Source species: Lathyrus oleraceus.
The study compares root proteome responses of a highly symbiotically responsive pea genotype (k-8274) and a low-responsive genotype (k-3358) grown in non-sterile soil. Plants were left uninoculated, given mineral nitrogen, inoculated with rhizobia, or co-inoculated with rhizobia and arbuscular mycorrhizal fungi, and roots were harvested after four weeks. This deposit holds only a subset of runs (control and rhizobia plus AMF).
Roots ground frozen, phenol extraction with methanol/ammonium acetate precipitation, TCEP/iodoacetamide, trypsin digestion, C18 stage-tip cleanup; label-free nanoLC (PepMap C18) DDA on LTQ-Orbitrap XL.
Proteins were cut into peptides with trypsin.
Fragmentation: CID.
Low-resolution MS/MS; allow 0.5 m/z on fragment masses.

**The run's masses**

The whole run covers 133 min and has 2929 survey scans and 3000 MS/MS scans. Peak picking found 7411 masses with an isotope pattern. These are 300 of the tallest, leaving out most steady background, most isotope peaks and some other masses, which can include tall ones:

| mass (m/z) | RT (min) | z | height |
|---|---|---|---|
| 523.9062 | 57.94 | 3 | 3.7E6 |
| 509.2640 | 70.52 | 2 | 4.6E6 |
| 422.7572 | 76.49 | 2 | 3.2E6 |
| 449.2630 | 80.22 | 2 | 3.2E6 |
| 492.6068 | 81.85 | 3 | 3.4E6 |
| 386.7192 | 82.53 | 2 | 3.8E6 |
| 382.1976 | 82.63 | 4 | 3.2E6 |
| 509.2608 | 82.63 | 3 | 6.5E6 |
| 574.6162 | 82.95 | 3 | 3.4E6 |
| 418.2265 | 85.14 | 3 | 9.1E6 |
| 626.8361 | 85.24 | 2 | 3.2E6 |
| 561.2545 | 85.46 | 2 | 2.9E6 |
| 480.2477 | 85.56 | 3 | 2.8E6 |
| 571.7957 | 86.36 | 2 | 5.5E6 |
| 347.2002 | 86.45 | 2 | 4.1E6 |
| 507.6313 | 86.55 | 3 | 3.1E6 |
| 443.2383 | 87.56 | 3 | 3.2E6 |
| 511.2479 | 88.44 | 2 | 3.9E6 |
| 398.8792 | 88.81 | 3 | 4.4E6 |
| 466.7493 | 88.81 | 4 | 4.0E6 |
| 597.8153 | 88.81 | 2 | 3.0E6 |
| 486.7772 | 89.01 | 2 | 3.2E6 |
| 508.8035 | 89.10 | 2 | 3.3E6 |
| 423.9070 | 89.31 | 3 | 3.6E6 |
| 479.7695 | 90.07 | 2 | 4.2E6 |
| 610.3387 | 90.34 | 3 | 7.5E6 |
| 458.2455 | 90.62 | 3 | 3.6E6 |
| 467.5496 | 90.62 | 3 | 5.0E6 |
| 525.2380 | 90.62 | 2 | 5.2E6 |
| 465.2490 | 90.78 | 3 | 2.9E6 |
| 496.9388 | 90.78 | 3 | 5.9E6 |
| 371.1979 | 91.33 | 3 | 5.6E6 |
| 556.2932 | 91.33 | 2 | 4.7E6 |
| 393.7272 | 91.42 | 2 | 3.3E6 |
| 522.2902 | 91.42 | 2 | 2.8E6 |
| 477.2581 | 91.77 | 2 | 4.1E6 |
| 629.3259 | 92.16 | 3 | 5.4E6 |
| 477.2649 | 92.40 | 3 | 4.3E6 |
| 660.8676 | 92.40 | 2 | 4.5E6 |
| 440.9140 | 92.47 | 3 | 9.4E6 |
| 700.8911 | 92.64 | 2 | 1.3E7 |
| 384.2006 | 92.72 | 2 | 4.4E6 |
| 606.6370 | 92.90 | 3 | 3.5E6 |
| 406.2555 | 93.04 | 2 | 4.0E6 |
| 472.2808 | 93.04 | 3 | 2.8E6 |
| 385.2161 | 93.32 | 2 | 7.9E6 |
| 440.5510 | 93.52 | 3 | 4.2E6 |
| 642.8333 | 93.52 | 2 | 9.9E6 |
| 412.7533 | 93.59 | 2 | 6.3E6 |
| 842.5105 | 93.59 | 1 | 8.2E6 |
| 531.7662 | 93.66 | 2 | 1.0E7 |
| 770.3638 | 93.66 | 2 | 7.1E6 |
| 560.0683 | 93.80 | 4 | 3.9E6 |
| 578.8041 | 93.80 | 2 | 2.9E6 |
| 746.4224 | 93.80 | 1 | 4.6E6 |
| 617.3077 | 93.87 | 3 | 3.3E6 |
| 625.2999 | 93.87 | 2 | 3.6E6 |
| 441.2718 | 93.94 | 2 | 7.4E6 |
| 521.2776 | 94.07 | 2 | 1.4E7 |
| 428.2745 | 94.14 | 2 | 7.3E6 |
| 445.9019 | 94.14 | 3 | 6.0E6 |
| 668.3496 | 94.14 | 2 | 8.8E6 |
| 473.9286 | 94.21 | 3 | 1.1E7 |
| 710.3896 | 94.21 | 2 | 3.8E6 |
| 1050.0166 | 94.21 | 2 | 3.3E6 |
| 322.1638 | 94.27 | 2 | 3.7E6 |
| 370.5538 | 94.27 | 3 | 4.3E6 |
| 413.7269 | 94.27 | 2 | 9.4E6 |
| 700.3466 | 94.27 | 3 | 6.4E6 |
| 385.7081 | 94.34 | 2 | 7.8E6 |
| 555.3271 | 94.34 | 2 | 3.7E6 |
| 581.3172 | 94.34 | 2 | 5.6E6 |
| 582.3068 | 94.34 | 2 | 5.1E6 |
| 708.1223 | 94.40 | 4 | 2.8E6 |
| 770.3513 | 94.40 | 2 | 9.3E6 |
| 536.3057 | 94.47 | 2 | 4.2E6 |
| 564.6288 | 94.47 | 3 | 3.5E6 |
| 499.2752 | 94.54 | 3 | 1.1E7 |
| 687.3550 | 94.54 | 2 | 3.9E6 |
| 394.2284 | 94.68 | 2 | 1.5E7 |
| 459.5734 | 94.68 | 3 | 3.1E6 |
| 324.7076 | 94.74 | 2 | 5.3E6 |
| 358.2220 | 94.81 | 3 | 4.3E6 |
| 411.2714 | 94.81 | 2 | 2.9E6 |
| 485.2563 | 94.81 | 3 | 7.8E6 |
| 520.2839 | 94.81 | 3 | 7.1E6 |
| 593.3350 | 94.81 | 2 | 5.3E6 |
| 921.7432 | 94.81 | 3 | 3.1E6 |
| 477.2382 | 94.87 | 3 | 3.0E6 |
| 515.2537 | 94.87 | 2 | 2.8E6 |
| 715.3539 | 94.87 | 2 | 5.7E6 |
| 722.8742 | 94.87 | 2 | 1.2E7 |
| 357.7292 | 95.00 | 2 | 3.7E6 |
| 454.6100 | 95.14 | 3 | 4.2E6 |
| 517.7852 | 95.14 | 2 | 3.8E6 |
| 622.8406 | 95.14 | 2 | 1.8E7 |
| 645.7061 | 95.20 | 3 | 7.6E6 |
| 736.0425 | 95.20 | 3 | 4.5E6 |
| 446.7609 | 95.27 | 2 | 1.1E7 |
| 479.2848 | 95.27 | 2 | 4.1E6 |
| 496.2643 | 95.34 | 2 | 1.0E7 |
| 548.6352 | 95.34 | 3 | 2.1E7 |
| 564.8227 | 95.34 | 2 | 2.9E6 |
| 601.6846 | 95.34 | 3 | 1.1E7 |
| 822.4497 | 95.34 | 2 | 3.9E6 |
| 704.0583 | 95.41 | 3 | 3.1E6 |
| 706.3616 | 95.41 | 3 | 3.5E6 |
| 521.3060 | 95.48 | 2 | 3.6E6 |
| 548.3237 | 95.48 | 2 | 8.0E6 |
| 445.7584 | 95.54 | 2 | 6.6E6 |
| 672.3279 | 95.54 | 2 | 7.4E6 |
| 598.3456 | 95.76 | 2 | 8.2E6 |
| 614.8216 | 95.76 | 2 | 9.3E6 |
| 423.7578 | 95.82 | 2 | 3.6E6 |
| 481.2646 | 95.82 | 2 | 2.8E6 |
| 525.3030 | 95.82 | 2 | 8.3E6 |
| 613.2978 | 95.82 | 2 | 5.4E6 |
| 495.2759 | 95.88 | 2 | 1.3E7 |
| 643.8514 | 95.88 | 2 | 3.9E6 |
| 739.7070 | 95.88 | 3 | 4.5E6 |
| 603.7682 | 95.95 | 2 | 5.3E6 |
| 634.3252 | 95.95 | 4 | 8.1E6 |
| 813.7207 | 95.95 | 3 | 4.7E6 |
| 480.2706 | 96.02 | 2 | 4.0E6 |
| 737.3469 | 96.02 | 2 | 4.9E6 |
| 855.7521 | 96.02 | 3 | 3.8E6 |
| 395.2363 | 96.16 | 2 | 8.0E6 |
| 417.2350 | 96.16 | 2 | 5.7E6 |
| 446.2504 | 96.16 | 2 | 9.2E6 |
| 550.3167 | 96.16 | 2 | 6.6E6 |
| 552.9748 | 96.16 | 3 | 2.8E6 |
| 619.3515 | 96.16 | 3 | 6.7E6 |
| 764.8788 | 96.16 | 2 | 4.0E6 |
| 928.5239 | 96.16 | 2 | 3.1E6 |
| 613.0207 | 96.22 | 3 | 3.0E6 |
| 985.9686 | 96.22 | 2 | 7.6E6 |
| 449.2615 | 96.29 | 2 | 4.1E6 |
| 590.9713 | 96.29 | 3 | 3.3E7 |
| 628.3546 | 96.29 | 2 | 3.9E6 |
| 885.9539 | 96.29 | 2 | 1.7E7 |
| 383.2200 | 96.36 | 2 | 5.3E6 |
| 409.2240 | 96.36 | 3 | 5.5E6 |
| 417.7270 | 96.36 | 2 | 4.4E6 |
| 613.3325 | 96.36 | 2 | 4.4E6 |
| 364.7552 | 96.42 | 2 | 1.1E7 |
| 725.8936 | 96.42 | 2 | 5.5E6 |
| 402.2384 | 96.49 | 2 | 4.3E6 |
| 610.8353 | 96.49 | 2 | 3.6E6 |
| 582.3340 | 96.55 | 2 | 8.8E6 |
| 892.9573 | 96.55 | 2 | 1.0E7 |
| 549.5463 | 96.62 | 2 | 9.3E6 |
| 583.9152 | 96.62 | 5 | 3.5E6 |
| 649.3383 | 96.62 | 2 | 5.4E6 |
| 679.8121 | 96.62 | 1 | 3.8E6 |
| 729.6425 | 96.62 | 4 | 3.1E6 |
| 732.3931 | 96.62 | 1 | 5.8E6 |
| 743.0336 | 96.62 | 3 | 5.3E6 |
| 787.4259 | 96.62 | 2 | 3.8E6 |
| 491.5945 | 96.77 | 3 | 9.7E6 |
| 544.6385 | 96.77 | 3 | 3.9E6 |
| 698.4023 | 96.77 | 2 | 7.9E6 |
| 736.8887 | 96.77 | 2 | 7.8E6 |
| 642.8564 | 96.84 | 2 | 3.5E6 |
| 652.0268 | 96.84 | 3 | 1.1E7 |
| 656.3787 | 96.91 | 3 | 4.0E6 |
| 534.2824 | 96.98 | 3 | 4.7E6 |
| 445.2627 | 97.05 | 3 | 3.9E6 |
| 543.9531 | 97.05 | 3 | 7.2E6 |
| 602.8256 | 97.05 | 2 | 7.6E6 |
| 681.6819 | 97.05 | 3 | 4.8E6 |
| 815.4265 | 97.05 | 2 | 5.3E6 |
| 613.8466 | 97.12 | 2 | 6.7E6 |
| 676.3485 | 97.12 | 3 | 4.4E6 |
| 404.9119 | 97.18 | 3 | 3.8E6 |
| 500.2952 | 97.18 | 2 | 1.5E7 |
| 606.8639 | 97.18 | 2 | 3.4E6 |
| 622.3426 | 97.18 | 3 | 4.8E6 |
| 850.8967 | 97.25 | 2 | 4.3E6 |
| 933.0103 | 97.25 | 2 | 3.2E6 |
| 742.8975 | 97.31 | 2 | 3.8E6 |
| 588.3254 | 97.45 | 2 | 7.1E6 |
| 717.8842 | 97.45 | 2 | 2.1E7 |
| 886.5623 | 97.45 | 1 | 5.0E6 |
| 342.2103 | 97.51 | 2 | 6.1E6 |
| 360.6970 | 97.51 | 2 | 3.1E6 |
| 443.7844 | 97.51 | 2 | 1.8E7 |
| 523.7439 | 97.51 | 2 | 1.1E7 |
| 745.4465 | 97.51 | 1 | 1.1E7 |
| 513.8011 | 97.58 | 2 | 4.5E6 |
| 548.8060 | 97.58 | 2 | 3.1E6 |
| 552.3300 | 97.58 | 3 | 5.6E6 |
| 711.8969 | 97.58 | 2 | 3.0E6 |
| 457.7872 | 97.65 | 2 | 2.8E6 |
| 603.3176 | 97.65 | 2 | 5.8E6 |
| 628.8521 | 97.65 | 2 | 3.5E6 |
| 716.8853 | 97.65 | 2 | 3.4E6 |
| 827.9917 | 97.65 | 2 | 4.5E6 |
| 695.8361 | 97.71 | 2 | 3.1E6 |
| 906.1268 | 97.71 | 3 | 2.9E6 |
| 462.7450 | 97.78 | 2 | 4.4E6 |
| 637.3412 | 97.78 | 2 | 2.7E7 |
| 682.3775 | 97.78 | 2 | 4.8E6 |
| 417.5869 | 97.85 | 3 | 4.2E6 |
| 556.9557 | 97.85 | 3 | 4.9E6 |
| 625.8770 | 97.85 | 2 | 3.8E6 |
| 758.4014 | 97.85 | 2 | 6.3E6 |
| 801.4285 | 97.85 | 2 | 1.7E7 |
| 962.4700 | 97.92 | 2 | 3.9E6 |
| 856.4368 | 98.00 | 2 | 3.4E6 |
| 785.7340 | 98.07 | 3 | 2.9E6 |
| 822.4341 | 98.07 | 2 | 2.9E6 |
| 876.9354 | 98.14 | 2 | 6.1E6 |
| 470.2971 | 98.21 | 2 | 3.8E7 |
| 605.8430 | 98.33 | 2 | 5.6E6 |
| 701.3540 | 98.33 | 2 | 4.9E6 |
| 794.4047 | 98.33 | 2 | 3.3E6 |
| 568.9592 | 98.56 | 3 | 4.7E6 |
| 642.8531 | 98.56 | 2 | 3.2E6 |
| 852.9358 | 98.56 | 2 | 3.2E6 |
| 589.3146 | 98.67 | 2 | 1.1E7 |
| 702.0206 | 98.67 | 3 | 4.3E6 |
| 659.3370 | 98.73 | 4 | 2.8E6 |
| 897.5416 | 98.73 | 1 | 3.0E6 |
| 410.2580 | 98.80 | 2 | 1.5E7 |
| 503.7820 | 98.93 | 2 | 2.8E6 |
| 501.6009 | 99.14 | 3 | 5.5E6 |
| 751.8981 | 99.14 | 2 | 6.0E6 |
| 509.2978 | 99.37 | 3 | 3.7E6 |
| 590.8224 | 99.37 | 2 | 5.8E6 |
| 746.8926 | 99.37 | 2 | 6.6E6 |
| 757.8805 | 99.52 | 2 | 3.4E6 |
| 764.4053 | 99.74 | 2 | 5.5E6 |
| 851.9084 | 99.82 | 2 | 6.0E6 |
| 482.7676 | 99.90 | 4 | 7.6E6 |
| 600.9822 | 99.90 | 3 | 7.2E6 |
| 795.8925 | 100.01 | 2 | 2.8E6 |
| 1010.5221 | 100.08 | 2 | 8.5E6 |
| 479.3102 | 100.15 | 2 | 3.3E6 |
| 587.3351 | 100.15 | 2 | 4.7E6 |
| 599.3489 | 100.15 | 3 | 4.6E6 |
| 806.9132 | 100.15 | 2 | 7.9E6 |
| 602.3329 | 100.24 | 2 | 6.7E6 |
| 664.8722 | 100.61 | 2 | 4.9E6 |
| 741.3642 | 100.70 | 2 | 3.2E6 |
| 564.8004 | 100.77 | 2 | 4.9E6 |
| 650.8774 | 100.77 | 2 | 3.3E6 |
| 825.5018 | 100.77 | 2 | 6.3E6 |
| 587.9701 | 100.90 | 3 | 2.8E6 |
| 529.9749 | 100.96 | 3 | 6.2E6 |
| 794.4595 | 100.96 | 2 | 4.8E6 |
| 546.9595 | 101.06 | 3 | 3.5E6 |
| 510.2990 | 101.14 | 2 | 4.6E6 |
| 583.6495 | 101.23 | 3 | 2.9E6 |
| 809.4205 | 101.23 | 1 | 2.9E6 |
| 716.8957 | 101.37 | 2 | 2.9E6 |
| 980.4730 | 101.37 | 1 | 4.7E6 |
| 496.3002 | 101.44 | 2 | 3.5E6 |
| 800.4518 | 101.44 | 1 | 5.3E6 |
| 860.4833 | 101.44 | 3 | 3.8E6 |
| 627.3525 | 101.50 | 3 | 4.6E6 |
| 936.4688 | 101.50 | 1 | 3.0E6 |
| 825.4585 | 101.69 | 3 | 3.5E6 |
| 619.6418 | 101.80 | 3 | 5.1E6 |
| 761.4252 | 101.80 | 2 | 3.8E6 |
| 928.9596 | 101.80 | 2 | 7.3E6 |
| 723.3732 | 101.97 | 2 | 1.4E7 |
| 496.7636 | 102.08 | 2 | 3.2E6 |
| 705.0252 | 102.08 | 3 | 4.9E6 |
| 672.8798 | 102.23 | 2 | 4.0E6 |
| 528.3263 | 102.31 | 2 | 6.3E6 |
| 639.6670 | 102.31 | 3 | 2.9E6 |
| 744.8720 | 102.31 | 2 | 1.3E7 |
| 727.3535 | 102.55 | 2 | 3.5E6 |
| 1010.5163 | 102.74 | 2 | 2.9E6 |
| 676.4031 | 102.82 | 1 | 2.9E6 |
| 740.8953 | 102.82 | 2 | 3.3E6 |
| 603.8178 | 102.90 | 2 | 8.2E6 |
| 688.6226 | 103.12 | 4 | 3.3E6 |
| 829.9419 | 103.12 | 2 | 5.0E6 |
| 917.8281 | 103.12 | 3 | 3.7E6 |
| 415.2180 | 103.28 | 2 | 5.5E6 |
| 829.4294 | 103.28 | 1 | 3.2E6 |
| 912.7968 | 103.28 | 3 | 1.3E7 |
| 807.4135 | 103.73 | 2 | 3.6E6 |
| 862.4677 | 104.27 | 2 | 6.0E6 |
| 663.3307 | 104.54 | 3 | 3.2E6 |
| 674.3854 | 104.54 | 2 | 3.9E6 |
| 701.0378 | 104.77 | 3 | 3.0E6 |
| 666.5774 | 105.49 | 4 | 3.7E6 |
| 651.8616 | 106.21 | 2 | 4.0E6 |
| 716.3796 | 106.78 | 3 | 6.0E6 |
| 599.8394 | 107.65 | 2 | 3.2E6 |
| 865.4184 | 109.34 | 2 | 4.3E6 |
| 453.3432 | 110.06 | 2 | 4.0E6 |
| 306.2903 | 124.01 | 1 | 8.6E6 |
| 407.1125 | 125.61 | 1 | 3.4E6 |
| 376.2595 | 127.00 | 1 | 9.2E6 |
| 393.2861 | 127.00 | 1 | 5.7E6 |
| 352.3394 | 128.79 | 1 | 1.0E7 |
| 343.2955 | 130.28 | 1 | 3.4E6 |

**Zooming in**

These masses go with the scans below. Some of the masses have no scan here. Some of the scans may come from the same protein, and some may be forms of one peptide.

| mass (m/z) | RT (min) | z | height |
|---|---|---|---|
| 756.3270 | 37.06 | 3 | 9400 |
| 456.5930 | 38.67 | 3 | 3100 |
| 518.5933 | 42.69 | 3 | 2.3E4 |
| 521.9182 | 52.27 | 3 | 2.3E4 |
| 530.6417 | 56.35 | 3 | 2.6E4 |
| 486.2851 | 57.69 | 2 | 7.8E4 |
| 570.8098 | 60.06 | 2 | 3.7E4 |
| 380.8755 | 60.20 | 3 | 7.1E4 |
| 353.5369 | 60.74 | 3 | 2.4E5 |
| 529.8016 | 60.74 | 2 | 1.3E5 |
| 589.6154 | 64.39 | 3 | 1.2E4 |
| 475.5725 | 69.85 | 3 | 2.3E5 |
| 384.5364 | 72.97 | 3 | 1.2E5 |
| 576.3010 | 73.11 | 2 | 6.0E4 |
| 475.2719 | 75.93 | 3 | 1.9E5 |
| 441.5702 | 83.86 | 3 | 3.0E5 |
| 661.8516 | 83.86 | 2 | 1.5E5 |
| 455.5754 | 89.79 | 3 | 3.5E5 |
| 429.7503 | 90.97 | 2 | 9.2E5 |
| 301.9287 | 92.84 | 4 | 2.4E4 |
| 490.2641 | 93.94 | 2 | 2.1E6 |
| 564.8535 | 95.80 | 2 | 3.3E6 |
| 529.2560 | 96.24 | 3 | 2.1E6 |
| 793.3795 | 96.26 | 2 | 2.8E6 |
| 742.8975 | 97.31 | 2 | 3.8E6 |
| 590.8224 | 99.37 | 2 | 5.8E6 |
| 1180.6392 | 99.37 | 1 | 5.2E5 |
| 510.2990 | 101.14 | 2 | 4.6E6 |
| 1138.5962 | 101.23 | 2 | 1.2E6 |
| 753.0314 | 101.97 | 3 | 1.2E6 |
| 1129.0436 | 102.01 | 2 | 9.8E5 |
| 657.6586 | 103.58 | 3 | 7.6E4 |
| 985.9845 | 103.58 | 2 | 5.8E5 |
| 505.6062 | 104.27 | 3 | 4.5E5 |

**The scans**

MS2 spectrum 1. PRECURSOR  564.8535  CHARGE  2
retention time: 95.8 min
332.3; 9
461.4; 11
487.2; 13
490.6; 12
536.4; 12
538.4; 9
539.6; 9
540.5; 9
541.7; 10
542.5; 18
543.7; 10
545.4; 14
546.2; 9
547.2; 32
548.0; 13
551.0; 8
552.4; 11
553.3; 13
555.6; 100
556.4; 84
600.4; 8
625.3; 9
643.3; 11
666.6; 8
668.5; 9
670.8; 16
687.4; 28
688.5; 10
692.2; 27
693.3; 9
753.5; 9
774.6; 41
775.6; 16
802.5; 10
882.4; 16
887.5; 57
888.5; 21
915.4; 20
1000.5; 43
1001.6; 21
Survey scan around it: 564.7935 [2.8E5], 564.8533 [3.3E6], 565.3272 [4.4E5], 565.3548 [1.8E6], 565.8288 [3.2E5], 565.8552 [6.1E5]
Top candidate: KLSILLENAK [99%]
Labelled peaks: y3 332.3, b5-NH3 538.4, p-H2O^2 555.6, b6 668.5, y6 687.4, y6 isotope 688.5, y8 887.5, y8 isotope 888.5, y9 1000.5, y9 isotope 1001.6

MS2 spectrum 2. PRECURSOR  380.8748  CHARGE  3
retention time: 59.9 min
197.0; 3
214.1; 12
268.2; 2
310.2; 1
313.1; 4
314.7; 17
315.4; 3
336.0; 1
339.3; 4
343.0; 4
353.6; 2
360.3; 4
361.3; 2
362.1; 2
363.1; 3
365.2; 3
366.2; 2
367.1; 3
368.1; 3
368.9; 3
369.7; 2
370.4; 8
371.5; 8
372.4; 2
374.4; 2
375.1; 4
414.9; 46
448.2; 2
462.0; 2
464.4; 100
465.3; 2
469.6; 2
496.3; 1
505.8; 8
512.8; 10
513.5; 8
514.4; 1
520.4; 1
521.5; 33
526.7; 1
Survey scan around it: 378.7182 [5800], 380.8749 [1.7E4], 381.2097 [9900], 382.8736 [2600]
Top candidate: VNVAEERPAR [99%]
Labelled peaks: b2-NH3 197.0, b2 214.1, b3 313.1, y5^2 314.7, y3 343.0, b4-NH3 367.1, y6-H2O^2 370.4, y7^2 414.9, b8^2 448.2, y8^2 464.4, y9^2 521.5

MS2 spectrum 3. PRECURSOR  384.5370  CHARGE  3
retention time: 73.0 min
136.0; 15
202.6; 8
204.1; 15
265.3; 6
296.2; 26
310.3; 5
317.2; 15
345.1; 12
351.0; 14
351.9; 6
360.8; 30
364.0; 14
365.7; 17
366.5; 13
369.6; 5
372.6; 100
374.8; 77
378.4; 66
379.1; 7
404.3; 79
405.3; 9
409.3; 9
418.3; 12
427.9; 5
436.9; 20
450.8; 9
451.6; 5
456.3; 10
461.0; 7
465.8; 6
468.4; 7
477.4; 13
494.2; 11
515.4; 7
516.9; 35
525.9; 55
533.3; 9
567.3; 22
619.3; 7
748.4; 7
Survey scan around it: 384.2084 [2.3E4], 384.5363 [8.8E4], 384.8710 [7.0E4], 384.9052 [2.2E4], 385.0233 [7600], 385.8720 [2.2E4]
Top candidate: TPKEYESLGK [99%]
Labelled peaks: immonium Y 136.0, y4^2 202.6, y2 204.1, y3 317.2, y9^3 351.0, b6-H2O^2 365.7, b6^2 374.8, p-H2O^3 378.4, y4 404.3, y4 isotope 405.3, b7-H2O^2 409.3, b7^2 418.3, b4 456.3, b8-H2O^2 465.8, y8-H2O^2 468.4, y8^2 477.4, y5-H2O 515.4, y9-H2O^2 516.9, y9^2 525.9, y5 533.3, b5 619.3, b6 748.4

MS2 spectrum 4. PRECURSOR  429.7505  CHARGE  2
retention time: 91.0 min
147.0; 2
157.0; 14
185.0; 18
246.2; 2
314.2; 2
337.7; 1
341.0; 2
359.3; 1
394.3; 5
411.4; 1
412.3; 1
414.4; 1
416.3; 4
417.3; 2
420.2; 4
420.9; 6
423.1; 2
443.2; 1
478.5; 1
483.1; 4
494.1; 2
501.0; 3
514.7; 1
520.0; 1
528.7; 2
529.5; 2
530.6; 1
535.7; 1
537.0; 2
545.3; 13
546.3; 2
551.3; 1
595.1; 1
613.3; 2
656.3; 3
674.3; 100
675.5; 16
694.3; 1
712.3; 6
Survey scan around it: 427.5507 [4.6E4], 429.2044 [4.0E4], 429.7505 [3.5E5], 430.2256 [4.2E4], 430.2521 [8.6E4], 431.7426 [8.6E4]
Top candidate: ALEEGLVK [99%]
Labelled peaks: y1 147.0, a2 157.0, b2 185.0, y2 246.2, b3 314.2, y7^2 394.3, y4 416.3, p-H2O^2 420.9, y5 545.3, y5 isotope 546.3, b6 613.3, y6-H2O 656.3, y6 674.3, y6 isotope 675.5, b7 712.3

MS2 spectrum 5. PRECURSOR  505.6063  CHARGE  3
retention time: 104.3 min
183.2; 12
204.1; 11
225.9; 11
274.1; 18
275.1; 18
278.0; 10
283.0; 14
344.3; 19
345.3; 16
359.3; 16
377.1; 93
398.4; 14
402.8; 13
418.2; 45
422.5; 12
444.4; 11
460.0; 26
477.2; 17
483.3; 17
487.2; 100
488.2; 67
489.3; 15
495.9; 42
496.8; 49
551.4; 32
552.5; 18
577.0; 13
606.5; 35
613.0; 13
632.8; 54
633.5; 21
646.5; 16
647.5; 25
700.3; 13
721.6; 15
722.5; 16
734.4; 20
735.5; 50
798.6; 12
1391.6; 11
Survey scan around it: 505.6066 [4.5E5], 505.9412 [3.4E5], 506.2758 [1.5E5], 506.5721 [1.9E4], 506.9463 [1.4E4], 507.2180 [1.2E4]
Top candidate: no peptide assigned

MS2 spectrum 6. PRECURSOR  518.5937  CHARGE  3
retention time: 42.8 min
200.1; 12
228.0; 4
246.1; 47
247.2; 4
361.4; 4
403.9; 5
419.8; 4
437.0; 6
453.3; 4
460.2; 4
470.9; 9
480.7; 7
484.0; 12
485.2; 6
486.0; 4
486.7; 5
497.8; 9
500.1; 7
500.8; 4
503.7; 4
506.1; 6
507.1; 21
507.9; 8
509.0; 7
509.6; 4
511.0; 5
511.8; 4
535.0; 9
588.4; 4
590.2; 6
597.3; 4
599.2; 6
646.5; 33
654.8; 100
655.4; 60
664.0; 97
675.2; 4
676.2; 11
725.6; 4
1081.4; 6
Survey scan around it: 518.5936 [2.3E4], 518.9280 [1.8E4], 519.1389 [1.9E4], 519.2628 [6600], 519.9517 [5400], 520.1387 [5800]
Top candidate: NIEEKSHQQVDAR [99%]
Labelled peaks: a2 200.1, b2 228.0, y2 246.1, y3 361.4, b7^2 419.8, y4 460.2, y8^2 470.9, y12^3 480.7, b8^2 484.0, y9^2 535.0, y10^2 599.2, b11^2 654.8, y11^2 664.0

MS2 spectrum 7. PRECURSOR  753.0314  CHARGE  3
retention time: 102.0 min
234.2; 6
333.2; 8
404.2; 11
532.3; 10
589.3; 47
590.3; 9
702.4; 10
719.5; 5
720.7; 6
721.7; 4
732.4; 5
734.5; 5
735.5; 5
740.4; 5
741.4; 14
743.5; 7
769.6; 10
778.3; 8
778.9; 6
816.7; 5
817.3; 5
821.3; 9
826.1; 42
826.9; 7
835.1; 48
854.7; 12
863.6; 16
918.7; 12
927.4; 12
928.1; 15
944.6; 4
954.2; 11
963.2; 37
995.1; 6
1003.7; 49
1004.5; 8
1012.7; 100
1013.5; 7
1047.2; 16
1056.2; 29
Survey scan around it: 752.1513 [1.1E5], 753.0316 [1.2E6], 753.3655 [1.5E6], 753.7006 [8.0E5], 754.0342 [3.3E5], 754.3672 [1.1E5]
Top candidate: HFDTASFYNTEELLGQAVSK [90%]
Labelled peaks: y2 234.2, y3 333.2, y4 404.2, y5 532.3, y6 589.3, y6 isotope 590.3, y7 702.4, b13^2 or a7 778.3, b14-H2O^2 826.1, b14^2 835.1, b15-H2O^2 or b15-NH3^2 854.7, b15^2 863.6, b16-H2O^2 or b16-NH3^2 918.7, b16^2 927.4, y9 944.6, b17-H2O^2 954.2, b17^2 963.2, b18-H2O^2 1003.7, b18^2 1012.7, b19-H2O^2 1047.2, b19^2 1056.2

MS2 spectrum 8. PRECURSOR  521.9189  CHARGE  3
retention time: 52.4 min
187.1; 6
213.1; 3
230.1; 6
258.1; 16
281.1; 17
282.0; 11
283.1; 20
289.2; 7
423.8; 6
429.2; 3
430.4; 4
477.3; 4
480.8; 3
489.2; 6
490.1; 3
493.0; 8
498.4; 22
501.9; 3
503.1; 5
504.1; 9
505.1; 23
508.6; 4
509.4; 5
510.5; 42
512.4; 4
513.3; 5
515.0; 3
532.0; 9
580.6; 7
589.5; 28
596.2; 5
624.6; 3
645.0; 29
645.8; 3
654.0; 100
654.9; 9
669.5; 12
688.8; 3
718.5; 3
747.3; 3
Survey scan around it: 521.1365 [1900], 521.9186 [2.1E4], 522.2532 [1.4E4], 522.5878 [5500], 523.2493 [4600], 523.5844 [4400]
Top candidate: AWEDSEKTKAENR [99%]
Labelled peaks: a2 230.1, b2 258.1, y7^3 283.1, y2 289.2, y4 489.2, y12^3 498.4, y9^2 532.0, y10^2 589.5, y11-H2O^2 645.0, y11^2 654.0

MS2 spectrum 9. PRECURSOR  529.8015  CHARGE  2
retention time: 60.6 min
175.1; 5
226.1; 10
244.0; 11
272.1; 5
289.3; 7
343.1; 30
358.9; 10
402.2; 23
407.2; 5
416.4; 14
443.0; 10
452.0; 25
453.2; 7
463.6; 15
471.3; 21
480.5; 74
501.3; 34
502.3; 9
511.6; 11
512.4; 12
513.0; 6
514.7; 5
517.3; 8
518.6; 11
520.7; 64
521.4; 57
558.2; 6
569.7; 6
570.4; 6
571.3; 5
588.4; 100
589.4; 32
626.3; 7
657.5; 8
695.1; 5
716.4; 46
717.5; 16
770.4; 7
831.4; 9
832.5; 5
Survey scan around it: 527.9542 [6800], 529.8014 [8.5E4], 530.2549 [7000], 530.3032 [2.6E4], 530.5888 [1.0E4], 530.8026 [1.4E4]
Top candidate: VGADKSVINR [99%]
Labelled peaks: y1 175.1, y2-NH3 272.1, y2 289.3, b4 343.1, y6^2 358.9, y3 402.2, y7-H2O^2 407.2, y7^2 416.4, b9^2 or y8-H2O^2 443.0, y8^2 452.0, b5 471.3, y9^2 480.5, y4 501.3, y4 isotope 502.3, p-H2O^2 520.7, b6 558.2, y5-H2O 570.4, y5 588.4, y5 isotope 589.4, b7 657.5, y6 716.4, y6 isotope 717.5, b8 770.4, y7 831.4, y7 isotope 832.5

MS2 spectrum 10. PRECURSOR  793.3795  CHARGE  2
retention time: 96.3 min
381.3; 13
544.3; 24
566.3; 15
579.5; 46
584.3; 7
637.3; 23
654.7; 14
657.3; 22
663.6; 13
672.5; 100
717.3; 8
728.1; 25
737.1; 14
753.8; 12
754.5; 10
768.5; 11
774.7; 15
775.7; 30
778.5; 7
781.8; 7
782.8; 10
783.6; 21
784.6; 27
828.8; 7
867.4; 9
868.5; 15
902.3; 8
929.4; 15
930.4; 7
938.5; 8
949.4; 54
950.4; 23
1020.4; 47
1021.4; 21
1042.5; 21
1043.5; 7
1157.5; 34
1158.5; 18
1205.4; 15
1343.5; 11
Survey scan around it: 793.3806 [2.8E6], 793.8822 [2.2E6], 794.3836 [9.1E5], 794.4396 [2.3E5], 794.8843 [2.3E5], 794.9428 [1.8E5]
Top candidate: LEGEHAYEIYSFK [99%]
Labelled peaks: y3 381.3, y4 544.3, b5 566.3, y9^2 579.5, b6 637.3, y5 657.3, y11^2 672.5, y12^2 737.1, p-H2O^2 784.6, b8 929.4, b8 isotope 930.4, y7 949.4, y7 isotope 950.4, y8 1020.4, y8 isotope 1021.4, b9 1042.5, b9 isotope 1043.5, y9 1157.5, y9 isotope 1158.5, b10 1205.4, y11 1343.5

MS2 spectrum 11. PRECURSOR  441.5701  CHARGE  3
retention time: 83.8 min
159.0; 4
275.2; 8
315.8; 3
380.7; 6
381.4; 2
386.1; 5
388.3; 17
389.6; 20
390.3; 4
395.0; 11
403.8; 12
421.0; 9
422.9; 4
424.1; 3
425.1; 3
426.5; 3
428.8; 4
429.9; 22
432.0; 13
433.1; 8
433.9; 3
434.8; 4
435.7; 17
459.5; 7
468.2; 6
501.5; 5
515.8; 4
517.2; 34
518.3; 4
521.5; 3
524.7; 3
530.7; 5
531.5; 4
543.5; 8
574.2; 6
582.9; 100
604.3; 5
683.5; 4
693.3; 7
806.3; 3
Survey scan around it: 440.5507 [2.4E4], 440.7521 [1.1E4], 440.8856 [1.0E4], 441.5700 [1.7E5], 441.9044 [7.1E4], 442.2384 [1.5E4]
Top candidate: GTYKENIEIGAK [99%]
Labelled peaks: b2 159.0, y3 275.2, y6^2 315.8, y4 388.3, b7-H2O^2 or b7-NH3^2 395.0, b7^2 403.8, p-H2O^3 435.7, b8^2 468.2, y9^2 501.5, b9-H2O^2 515.8, y5 517.2, y5 isotope 518.3, b9^2 524.7, y10^2 582.9, b6 693.3, b7 806.3

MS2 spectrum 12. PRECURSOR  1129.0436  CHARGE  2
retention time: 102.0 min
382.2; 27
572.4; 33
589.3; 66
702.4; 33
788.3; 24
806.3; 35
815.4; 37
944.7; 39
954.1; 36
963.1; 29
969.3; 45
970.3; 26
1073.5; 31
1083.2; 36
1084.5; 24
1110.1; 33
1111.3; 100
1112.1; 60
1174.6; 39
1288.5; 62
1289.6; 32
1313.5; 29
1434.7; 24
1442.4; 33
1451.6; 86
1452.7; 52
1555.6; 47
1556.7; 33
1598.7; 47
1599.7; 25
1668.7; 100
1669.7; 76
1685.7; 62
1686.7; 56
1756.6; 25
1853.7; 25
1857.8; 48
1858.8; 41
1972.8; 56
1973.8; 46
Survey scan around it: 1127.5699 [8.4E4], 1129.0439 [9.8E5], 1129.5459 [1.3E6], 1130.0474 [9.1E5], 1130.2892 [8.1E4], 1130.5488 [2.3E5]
Same neutral mass as scan 7, at another charge and at about the same time. Shared peaks include that scan's b17^2, y6, y7 and y9.
Top candidate: HFDTASFYNTEELLGQAVSK [99%]
Labelled peaks: b3-H2O 382.2, b5 572.4, y6 589.3, y7 702.4, b7-H2O 788.3, b7 806.3, y8 815.4, y9 944.7, b17^2 963.1, b8 969.3, b8 isotope 970.3, y10 1073.5, b9 1083.2, y11 1174.6, y12 1288.5, y12 isotope 1289.6, b11 1313.5, y13-NH3 1434.7, b12 1442.4, y13 1451.6, y13 isotope 1452.7, b13 1555.6, b13 isotope 1556.7, y14 1598.7, y14 isotope 1599.7, b14 1668.7, b14 isotope 1669.7, y15 1685.7, y15 isotope 1686.7, y16 1756.6, b16 1853.7, y17 1857.8, y17 isotope 1858.8, y18 1972.8, y18 isotope 1973.8

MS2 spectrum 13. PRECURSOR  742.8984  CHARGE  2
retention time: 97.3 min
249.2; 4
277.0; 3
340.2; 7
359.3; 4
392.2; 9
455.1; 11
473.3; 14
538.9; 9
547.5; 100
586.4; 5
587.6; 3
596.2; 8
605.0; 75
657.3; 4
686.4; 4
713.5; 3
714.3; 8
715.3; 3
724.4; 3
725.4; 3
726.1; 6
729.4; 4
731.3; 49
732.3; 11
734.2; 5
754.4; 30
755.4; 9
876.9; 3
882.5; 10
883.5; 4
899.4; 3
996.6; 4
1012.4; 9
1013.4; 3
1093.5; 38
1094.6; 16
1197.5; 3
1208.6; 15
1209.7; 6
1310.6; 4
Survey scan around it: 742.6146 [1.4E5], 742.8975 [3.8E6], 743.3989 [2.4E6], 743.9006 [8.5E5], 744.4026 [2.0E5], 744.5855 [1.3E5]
Top candidate: LYDPNQPALNALR [99%]
Labelled peaks: a2 249.2, b2 277.0, y3 359.3, b3 392.2, y4-H2O 455.1, y4 473.3, y10^2 547.5, y5 586.4, y11^2 605.0, y6 657.3, y12^2 686.4, b6-NH3 714.3, b6-NH3 isotope 715.3, b6 731.3, b6 isotope 732.3, y7 754.4, y7 isotope 755.4, y8 882.5, y8 isotope 883.5, b8 899.4, y9 996.6, b9 1012.4, b9 isotope 1013.4, y10 1093.5, y10 isotope 1094.6, b11 1197.5, y11 1208.6, y11 isotope 1209.7, b12 1310.6

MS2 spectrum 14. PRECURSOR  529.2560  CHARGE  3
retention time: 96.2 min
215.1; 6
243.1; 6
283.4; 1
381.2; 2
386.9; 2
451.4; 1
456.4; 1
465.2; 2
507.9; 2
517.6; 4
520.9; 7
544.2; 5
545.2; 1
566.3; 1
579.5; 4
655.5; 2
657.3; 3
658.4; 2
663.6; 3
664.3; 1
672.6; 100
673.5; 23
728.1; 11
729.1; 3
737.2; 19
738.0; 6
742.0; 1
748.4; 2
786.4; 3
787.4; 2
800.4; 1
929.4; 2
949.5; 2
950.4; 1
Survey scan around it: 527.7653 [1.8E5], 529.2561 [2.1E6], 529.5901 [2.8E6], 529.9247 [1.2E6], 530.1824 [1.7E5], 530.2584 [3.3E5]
Same neutral mass as scan 10, in a different charge state and at about the same time. The peaks in common include that scan's b5, b8, y4, y5, y7, y9^2, y11^2 and y12^2.
Top candidate: LEGEHAYEIYSFK [99%]
Labelled peaks: a2 215.1, b2 243.1, y4 544.2, y4 isotope 545.2, b5 566.3, y9^2 579.5, y5 657.3, y5 isotope 658.4, y11^2 672.6, y12-H2O^2 or y12-NH3^2 728.1, y12^2 737.2, y6 786.4, b8 929.4, y7 949.5, y7 isotope 950.4

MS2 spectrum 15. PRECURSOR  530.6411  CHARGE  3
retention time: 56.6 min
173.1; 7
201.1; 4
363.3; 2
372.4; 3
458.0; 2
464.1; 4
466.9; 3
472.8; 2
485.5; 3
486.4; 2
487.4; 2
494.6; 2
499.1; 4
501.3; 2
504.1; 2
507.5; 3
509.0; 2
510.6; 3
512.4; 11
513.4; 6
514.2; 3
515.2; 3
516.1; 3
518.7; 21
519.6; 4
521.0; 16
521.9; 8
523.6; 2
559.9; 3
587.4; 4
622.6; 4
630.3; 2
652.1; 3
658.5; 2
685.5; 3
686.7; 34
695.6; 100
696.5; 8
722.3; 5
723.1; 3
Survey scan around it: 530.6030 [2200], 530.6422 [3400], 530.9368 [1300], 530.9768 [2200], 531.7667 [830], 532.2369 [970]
Top candidate: unidentified

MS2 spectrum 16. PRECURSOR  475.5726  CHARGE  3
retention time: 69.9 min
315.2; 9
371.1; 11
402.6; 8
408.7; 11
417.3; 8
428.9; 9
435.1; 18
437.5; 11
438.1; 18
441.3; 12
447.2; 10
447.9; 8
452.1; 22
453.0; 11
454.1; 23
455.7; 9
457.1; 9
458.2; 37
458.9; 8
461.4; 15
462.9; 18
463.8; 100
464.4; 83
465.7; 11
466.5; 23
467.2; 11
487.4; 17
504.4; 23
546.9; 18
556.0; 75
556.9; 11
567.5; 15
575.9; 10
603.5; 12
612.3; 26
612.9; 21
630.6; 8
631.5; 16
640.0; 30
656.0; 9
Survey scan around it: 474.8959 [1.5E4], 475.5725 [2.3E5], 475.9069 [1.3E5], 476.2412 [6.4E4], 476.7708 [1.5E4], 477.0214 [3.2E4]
Top candidate: NSLHFNAHSAAQK [99%]
Labelled peaks: b3 315.2, y4 417.3, b8^2 461.4, y9^2 487.4, y5 504.4, y10^2 556.0, b11^2 575.9, y11^2 612.3, b12-H2O^2 630.6, b12^2 640.0, y12^2 656.0

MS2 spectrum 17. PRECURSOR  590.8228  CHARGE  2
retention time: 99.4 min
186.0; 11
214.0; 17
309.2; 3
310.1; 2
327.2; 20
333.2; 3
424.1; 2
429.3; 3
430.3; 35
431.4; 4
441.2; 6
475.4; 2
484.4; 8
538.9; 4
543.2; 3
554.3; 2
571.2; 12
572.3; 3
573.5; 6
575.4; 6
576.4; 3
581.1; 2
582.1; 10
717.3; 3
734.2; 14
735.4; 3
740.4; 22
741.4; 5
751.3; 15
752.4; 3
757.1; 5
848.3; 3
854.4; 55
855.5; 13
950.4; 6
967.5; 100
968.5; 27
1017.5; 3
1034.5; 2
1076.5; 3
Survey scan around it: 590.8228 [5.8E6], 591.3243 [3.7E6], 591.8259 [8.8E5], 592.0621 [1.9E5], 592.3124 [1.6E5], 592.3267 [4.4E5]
Top candidate: NVLNFYPSVK [99%]
Labelled peaks: a2 186.0, b2 214.0, b3-H2O 309.2, b3-NH3 310.1, b3 327.2, y3 333.2, b4-NH3 424.1, y4 430.3, y4 isotope 431.4, b4 441.2, y8^2 484.4, b5-NH3 571.2, b5-NH3 isotope 572.3, y5-H2O 575.4, y5-H2O isotope 576.4, p-H2O^2 582.1, b6-NH3 734.2, b6-NH3 isotope 735.4, y6 740.4, y6 isotope 741.4, b6 751.3, b6 isotope 752.4, b7 848.3, y7 854.4, y7 isotope 855.5, y8-NH3 950.4, y8 967.5, y8 isotope 968.5, b9-NH3 1017.5, b9 1034.5

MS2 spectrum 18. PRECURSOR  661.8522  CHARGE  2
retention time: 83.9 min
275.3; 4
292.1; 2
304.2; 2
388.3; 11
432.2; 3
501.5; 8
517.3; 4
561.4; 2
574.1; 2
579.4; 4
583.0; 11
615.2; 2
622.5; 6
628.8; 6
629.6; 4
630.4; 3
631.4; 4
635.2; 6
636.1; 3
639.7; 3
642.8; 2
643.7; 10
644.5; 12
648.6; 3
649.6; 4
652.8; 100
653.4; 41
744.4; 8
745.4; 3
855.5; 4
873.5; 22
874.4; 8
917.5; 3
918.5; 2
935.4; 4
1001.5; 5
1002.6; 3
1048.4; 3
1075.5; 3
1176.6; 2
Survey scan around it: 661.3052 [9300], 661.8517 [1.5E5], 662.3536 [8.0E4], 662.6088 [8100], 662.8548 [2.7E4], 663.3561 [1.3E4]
The same neutral mass as scan 11, at another charge and at about the same time. Recurring here: that scan's y3, y4, y5, y9^2 and y10^2.
Top candidate: GTYKENIEIGAK [99%]
Labelled peaks: y3 275.3, b3-H2O 304.2, y4 388.3, b4-H2O 432.2, y9^2 501.5, y5 517.3, b5-H2O 561.4, y10^2 583.0, p-H2O^2 652.8, y7 744.4, y7 isotope 745.4, y8-H2O 855.5, y8 873.5, y8 isotope 874.4, b8-H2O 917.5, b8 935.4, y9 1001.5, y9 isotope 1002.6, b9 1048.4, b11 1176.6

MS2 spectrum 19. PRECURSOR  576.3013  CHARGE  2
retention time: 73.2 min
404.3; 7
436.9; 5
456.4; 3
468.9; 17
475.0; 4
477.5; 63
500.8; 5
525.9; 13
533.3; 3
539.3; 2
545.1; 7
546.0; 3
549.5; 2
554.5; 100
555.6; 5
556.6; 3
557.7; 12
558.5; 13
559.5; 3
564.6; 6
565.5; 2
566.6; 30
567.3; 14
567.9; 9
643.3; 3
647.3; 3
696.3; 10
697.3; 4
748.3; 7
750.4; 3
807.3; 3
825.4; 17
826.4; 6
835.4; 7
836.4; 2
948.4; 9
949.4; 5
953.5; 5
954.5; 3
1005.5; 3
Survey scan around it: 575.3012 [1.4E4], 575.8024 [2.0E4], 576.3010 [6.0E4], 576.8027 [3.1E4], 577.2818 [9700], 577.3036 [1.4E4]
Same neutral mass as scan 3, at another charge and at about the same time. The peaks in common include scan 3's b6, y4, y5, y8^2 and y9^2.
Top candidate: TPKEYESLGK [99%]
Labelled peaks: y4 404.3, y8^2 477.5, y9^2 525.9, y5 533.3, p-H2O^2 567.3, y6 696.3, y6 isotope 697.3, b6 748.3, y7 825.4, y7 isotope 826.4, b7 835.4, b7 isotope 836.4, b8 948.4, b8 isotope 949.4, y8 953.5, y8 isotope 954.5, b9 1005.5

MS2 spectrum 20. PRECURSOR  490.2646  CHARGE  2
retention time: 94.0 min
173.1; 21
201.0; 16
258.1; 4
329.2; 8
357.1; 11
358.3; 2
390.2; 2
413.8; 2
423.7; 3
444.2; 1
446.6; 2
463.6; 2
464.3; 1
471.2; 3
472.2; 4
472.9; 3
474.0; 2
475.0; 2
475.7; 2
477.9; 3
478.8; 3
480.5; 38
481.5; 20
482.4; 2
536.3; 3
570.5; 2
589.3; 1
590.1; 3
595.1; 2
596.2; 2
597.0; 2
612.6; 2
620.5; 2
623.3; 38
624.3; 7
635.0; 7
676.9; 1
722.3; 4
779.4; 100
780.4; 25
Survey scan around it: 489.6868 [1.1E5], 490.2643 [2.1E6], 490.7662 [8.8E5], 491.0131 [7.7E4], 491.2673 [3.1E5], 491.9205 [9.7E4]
Top candidate: SIGVSNFGAK [99%]
Labelled peaks: a2 173.1, b2 201.0, a4 329.2, b4 357.1, b4 isotope 358.3, y8^2 390.2, b5 444.2, y5 536.3, y6 623.3, y6 isotope 624.3, y7 722.3, y8 779.4, y8 isotope 780.4

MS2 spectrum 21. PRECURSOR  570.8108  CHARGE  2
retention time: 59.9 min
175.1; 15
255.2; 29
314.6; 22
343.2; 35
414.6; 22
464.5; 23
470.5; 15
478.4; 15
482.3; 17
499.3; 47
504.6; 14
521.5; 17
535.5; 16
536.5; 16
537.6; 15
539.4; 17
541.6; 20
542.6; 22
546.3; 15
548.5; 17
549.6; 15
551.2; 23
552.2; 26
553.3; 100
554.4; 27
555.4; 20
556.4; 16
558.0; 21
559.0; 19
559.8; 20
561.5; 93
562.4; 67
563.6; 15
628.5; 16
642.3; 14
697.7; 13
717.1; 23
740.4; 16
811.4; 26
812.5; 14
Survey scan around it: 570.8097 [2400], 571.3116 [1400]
Same neutral mass as scan 2, in a different charge state and at about the same time. Recurring here: scan 2's y3, y8^2 and y9^2.
Top candidate: VNVAEERPAR [99%]
Labelled peaks: y1 175.1, y3 343.2, y8^2 464.5, y4-NH3 482.3, y4 499.3, y9^2 521.5, p-H2O^2 561.5, y5 628.5, b6 642.3, y7-NH3 811.4, y7-NH3 isotope 812.5

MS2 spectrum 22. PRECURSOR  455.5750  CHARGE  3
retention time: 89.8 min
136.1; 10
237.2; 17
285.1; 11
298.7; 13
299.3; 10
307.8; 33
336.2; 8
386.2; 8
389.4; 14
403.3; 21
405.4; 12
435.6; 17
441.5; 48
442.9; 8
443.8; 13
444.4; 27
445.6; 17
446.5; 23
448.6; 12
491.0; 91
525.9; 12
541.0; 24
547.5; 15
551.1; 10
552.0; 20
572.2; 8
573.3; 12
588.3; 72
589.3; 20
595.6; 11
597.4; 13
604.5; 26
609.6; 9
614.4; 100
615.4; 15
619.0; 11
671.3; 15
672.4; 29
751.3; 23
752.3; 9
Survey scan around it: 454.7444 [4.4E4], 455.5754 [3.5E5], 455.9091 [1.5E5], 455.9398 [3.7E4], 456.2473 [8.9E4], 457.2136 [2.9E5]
Top candidate: HFGVFYPNKQK [99%]
Labelled peaks: immonium Y 136.1, b2 285.1, y5^2 307.8, y3-NH3 386.2, y6^2 389.4, y3 403.3, y9^2 541.0, b5 588.3, b5 isotope 589.3, y5-NH3 597.4, y5 or y10^2 614.4, b6 751.3, b6 isotope 752.3

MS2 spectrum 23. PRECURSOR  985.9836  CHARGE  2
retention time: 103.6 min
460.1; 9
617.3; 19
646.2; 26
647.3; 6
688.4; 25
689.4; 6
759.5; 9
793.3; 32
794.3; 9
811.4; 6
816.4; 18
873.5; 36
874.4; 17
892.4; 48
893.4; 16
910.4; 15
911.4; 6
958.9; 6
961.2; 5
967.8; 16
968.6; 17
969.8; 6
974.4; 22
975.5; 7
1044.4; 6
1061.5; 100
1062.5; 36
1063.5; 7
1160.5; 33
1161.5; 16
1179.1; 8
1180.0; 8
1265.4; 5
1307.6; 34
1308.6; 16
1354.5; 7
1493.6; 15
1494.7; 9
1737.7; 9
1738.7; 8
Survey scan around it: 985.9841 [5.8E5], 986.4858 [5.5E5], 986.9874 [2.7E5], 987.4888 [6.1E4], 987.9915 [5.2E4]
Top candidate: EGSGFWFVSTGGAAGNLVSK [99%]
Labelled peaks: b5-H2O 460.1, y6 617.3, b6-H2O 646.2, b6-H2O isotope 647.3, y7 688.4, y7 isotope 689.4, y8 759.5, b7-H2O 793.3, b7-H2O isotope 794.3, b7 811.4, y9 816.4, y10 873.5, y10 isotope 874.4, b8-H2O 892.4, b8-H2O isotope 893.4, b8 910.4, b8 isotope 911.4, y11 974.4, y11 isotope 975.5, y12-NH3 1044.4, y12 1061.5, y12 isotope 1062.5, y13 1160.5, y13 isotope 1161.5, b13-H2O 1265.4, y14 1307.6, y14 isotope 1308.6, b14 1354.5, y15 1493.6, y15 isotope 1494.7, b18 1737.7, b18 isotope 1738.7

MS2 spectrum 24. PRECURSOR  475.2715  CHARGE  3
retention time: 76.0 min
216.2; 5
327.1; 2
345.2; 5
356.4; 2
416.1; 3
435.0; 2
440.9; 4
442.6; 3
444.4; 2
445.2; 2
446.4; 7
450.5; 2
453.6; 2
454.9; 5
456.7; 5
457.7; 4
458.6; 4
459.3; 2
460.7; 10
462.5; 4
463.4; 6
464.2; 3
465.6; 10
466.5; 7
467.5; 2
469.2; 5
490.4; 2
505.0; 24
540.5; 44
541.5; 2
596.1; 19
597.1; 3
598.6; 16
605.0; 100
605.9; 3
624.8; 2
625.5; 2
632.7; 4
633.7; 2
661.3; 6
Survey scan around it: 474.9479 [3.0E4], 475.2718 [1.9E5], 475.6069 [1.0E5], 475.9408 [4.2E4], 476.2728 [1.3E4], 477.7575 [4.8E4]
Top candidate: SKEAPAERPILGR [99%]
Labelled peaks: b2 216.2, y6^2 356.4, b4 416.1, y9^2 505.0, y10^2 or b10^2 540.5, y11-H2O^2 596.1, y11^2 605.0

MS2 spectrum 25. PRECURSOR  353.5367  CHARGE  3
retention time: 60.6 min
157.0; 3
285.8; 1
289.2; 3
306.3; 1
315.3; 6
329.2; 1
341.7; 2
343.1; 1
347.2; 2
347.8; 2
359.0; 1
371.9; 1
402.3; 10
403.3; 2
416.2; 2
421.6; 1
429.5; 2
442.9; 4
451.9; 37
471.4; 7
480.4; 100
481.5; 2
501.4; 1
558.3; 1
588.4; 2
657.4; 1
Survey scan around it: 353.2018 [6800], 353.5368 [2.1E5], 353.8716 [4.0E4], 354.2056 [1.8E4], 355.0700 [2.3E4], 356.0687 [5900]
Same neutral mass as scan 9, in a different charge state and at about the same time. Recurring here: that scan's b6, b7, y2, y3, y5, y8^2 and y9^2.
Top candidate: VGADKSVINR [99%]
Labelled peaks: y2 289.2, p-H2O^3 347.8, y3 402.3, y3 isotope 403.3, y8^2 451.9, y9^2 480.4, b6 558.3, y5 588.4, b7 657.4

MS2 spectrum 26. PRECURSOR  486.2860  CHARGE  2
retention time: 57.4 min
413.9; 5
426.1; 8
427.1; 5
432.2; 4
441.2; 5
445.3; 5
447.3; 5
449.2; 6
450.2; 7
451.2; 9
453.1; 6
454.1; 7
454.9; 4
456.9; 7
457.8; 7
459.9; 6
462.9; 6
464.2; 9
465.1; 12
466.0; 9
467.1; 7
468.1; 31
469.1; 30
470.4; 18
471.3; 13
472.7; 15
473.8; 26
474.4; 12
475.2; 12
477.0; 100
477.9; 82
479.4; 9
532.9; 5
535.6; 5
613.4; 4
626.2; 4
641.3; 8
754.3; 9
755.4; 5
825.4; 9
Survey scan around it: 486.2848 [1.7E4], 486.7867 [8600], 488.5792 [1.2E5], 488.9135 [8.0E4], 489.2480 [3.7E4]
Top candidate: not identified

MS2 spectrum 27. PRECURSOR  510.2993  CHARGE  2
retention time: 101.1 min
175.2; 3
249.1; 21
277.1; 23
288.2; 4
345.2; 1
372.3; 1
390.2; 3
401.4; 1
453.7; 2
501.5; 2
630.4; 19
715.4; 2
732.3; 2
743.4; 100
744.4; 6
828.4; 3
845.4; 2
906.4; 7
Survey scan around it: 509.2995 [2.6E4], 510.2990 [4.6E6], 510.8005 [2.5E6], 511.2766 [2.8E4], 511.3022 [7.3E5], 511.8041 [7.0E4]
Top candidate: IYLDNLIR [99%]
Labelled peaks: y1 175.2, a2 249.1, b2 277.1, y2 288.2, b3-H2O 372.3, b3 390.2, y5 630.4, b6-NH3 715.4, b6 732.3, y6 743.4, y6 isotope 744.4, b7-NH3 828.4, b7 845.4, y7 906.4

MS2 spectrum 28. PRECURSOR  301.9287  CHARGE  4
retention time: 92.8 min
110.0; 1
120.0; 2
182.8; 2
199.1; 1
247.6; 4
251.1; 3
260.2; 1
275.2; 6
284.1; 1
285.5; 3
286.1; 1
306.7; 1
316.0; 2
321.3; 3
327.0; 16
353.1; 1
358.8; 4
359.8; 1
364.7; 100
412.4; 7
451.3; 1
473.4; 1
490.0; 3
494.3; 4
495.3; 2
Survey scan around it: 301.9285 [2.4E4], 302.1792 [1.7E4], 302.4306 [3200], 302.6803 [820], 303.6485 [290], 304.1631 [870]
Top candidate: LIHEAFPHIK [90%]
Labelled peaks: b3^2 182.8, y8^3 327.0, y9^3 364.7, y7-H2O^2 412.4, y8^2 490.0, y4 494.3, y4 isotope 495.3

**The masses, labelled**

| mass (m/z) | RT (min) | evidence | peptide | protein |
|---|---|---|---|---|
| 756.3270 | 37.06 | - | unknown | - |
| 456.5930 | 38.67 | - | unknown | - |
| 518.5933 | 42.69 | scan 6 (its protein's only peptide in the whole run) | NIEEKSHQQVDAR | Sulfurtransferase (A0A9D4YKE6) (rests on one peptide) |
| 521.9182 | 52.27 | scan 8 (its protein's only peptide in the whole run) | AWEDSEKTKAENR | Remorin C-terminal domain-containing protein (A0A9D4YI18) (rests on one peptide) |
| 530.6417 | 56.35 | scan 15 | unknown | - |
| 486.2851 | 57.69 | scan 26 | unknown | - |
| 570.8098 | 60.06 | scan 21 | VNVAEERPAR | RNA-binding protein cp31b (A0A9D4XD05) |
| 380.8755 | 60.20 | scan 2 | VNVAEERPAR | RNA-binding protein cp31b (A0A9D4XD05) |
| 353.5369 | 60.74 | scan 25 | VGADKSVINR | Pectinesterase (A0A9D4Y0A7) |
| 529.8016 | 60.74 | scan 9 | VGADKSVINR | Pectinesterase (A0A9D4Y0A7) |
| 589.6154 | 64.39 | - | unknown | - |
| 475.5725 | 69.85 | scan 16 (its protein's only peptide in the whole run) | NSLHFNAHSAAQK | loxN2 (rests on one peptide) |
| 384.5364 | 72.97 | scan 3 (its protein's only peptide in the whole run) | TPKEYESLGK | Uncharacterized protein (A0A9D4Y8L2) (rests on one peptide) |
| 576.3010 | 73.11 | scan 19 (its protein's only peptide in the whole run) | TPKEYESLGK | Uncharacterized protein (A0A9D4Y8L2) (rests on one peptide) |
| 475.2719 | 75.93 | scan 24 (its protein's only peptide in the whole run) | SKEAPAERPILGR | Obg-like ATPase 1 (A0A9D5BN33) (rests on one peptide) |
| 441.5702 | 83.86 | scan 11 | GTYKENIEIGAK | Pectinesterase (A0A9D4Y0A7) |
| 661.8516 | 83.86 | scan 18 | GTYKENIEIGAK | Pectinesterase (A0A9D4Y0A7) |
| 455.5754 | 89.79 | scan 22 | HFGVFYPNKQK | Glucan endo-1,3-beta-glucosidase (Q03467) |
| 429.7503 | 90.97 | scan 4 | ALEEGLVK | NADP-dependent oxidoreductase domain-containing protein (A0A9D4VRG1) |
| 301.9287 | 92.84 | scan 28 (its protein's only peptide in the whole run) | LIHEAFPHIK | HMM1 (or a close relative) (rests on one peptide) |
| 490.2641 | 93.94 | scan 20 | SIGVSNFGAK | NADP-dependent oxidoreductase domain-containing protein (A0A9D4VRG1) |
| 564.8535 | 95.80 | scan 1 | KLSILLENAK | NADP-dependent oxidoreductase domain-containing protein (A0A9D4VRG1) |
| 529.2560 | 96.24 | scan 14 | LEGEHAYEIYSFK | Uncharacterized protein (A0A9D5ADD6) |
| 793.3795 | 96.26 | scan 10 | LEGEHAYEIYSFK | Uncharacterized protein (A0A9D5ADD6) |
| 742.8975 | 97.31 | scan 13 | LYDPNQPALNALR | Glucan endo-1,3-beta-glucosidase (Q03467) |
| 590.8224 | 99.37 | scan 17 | NVLNFYPSVK | Glucan endo-1,3-beta-glucosidase (Q03467) |
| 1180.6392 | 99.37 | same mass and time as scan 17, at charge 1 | NVLNFYPSVK | Glucan endo-1,3-beta-glucosidase (Q03467) |
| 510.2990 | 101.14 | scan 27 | IYLDNLIR | Glucan endo-1,3-beta-glucosidase (Q03467) |
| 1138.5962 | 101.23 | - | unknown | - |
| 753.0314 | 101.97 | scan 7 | HFDTASFYNTEELLGQAVSK | NADP-dependent oxidoreductase domain-containing protein (A0A9D4VRG1) |
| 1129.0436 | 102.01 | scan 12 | HFDTASFYNTEELLGQAVSK | NADP-dependent oxidoreductase domain-containing protein (A0A9D4VRG1) |
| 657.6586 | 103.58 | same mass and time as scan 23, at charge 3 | EGSGFWFVSTGGAAGNLVSK | Uncharacterized protein (A0A9D5ADD6) |
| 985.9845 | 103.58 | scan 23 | EGSGFWFVSTGGAAGNLVSK | Uncharacterized protein (A0A9D5ADD6) |
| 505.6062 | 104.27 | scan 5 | unknown | - |

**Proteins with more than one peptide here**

- Scans 1, 4, 7, 12 and 20: 4 peptides of NADP-dependent oxidoreductase domain-containing protein (KIW84_074150, A0A9D4VRG1). These scans cover residues 43-70 and 155-174 of its 315 residues.
- Scans 9, 11, 18 and 25: 2 peptides of Pectinesterase (KIW84_034786, A0A9D4Y0A7). These scans cover residues 276-287 and 351-360 of its 553 residues.
- Scans 10, 14 and 23: 2 peptides of Uncharacterized protein (KIW84_051073, A0A9D5ADD6). These scans cover residues 119-138 and 144-156 of its 208 residues.
- Scans 13, 17, 22 and 27: 4 peptides of Glucan endo-1,3-beta-glucosidase (Q03467). These scans cover residues 65-77, 109-118, 290-297 and 330-340 of its 370 residues.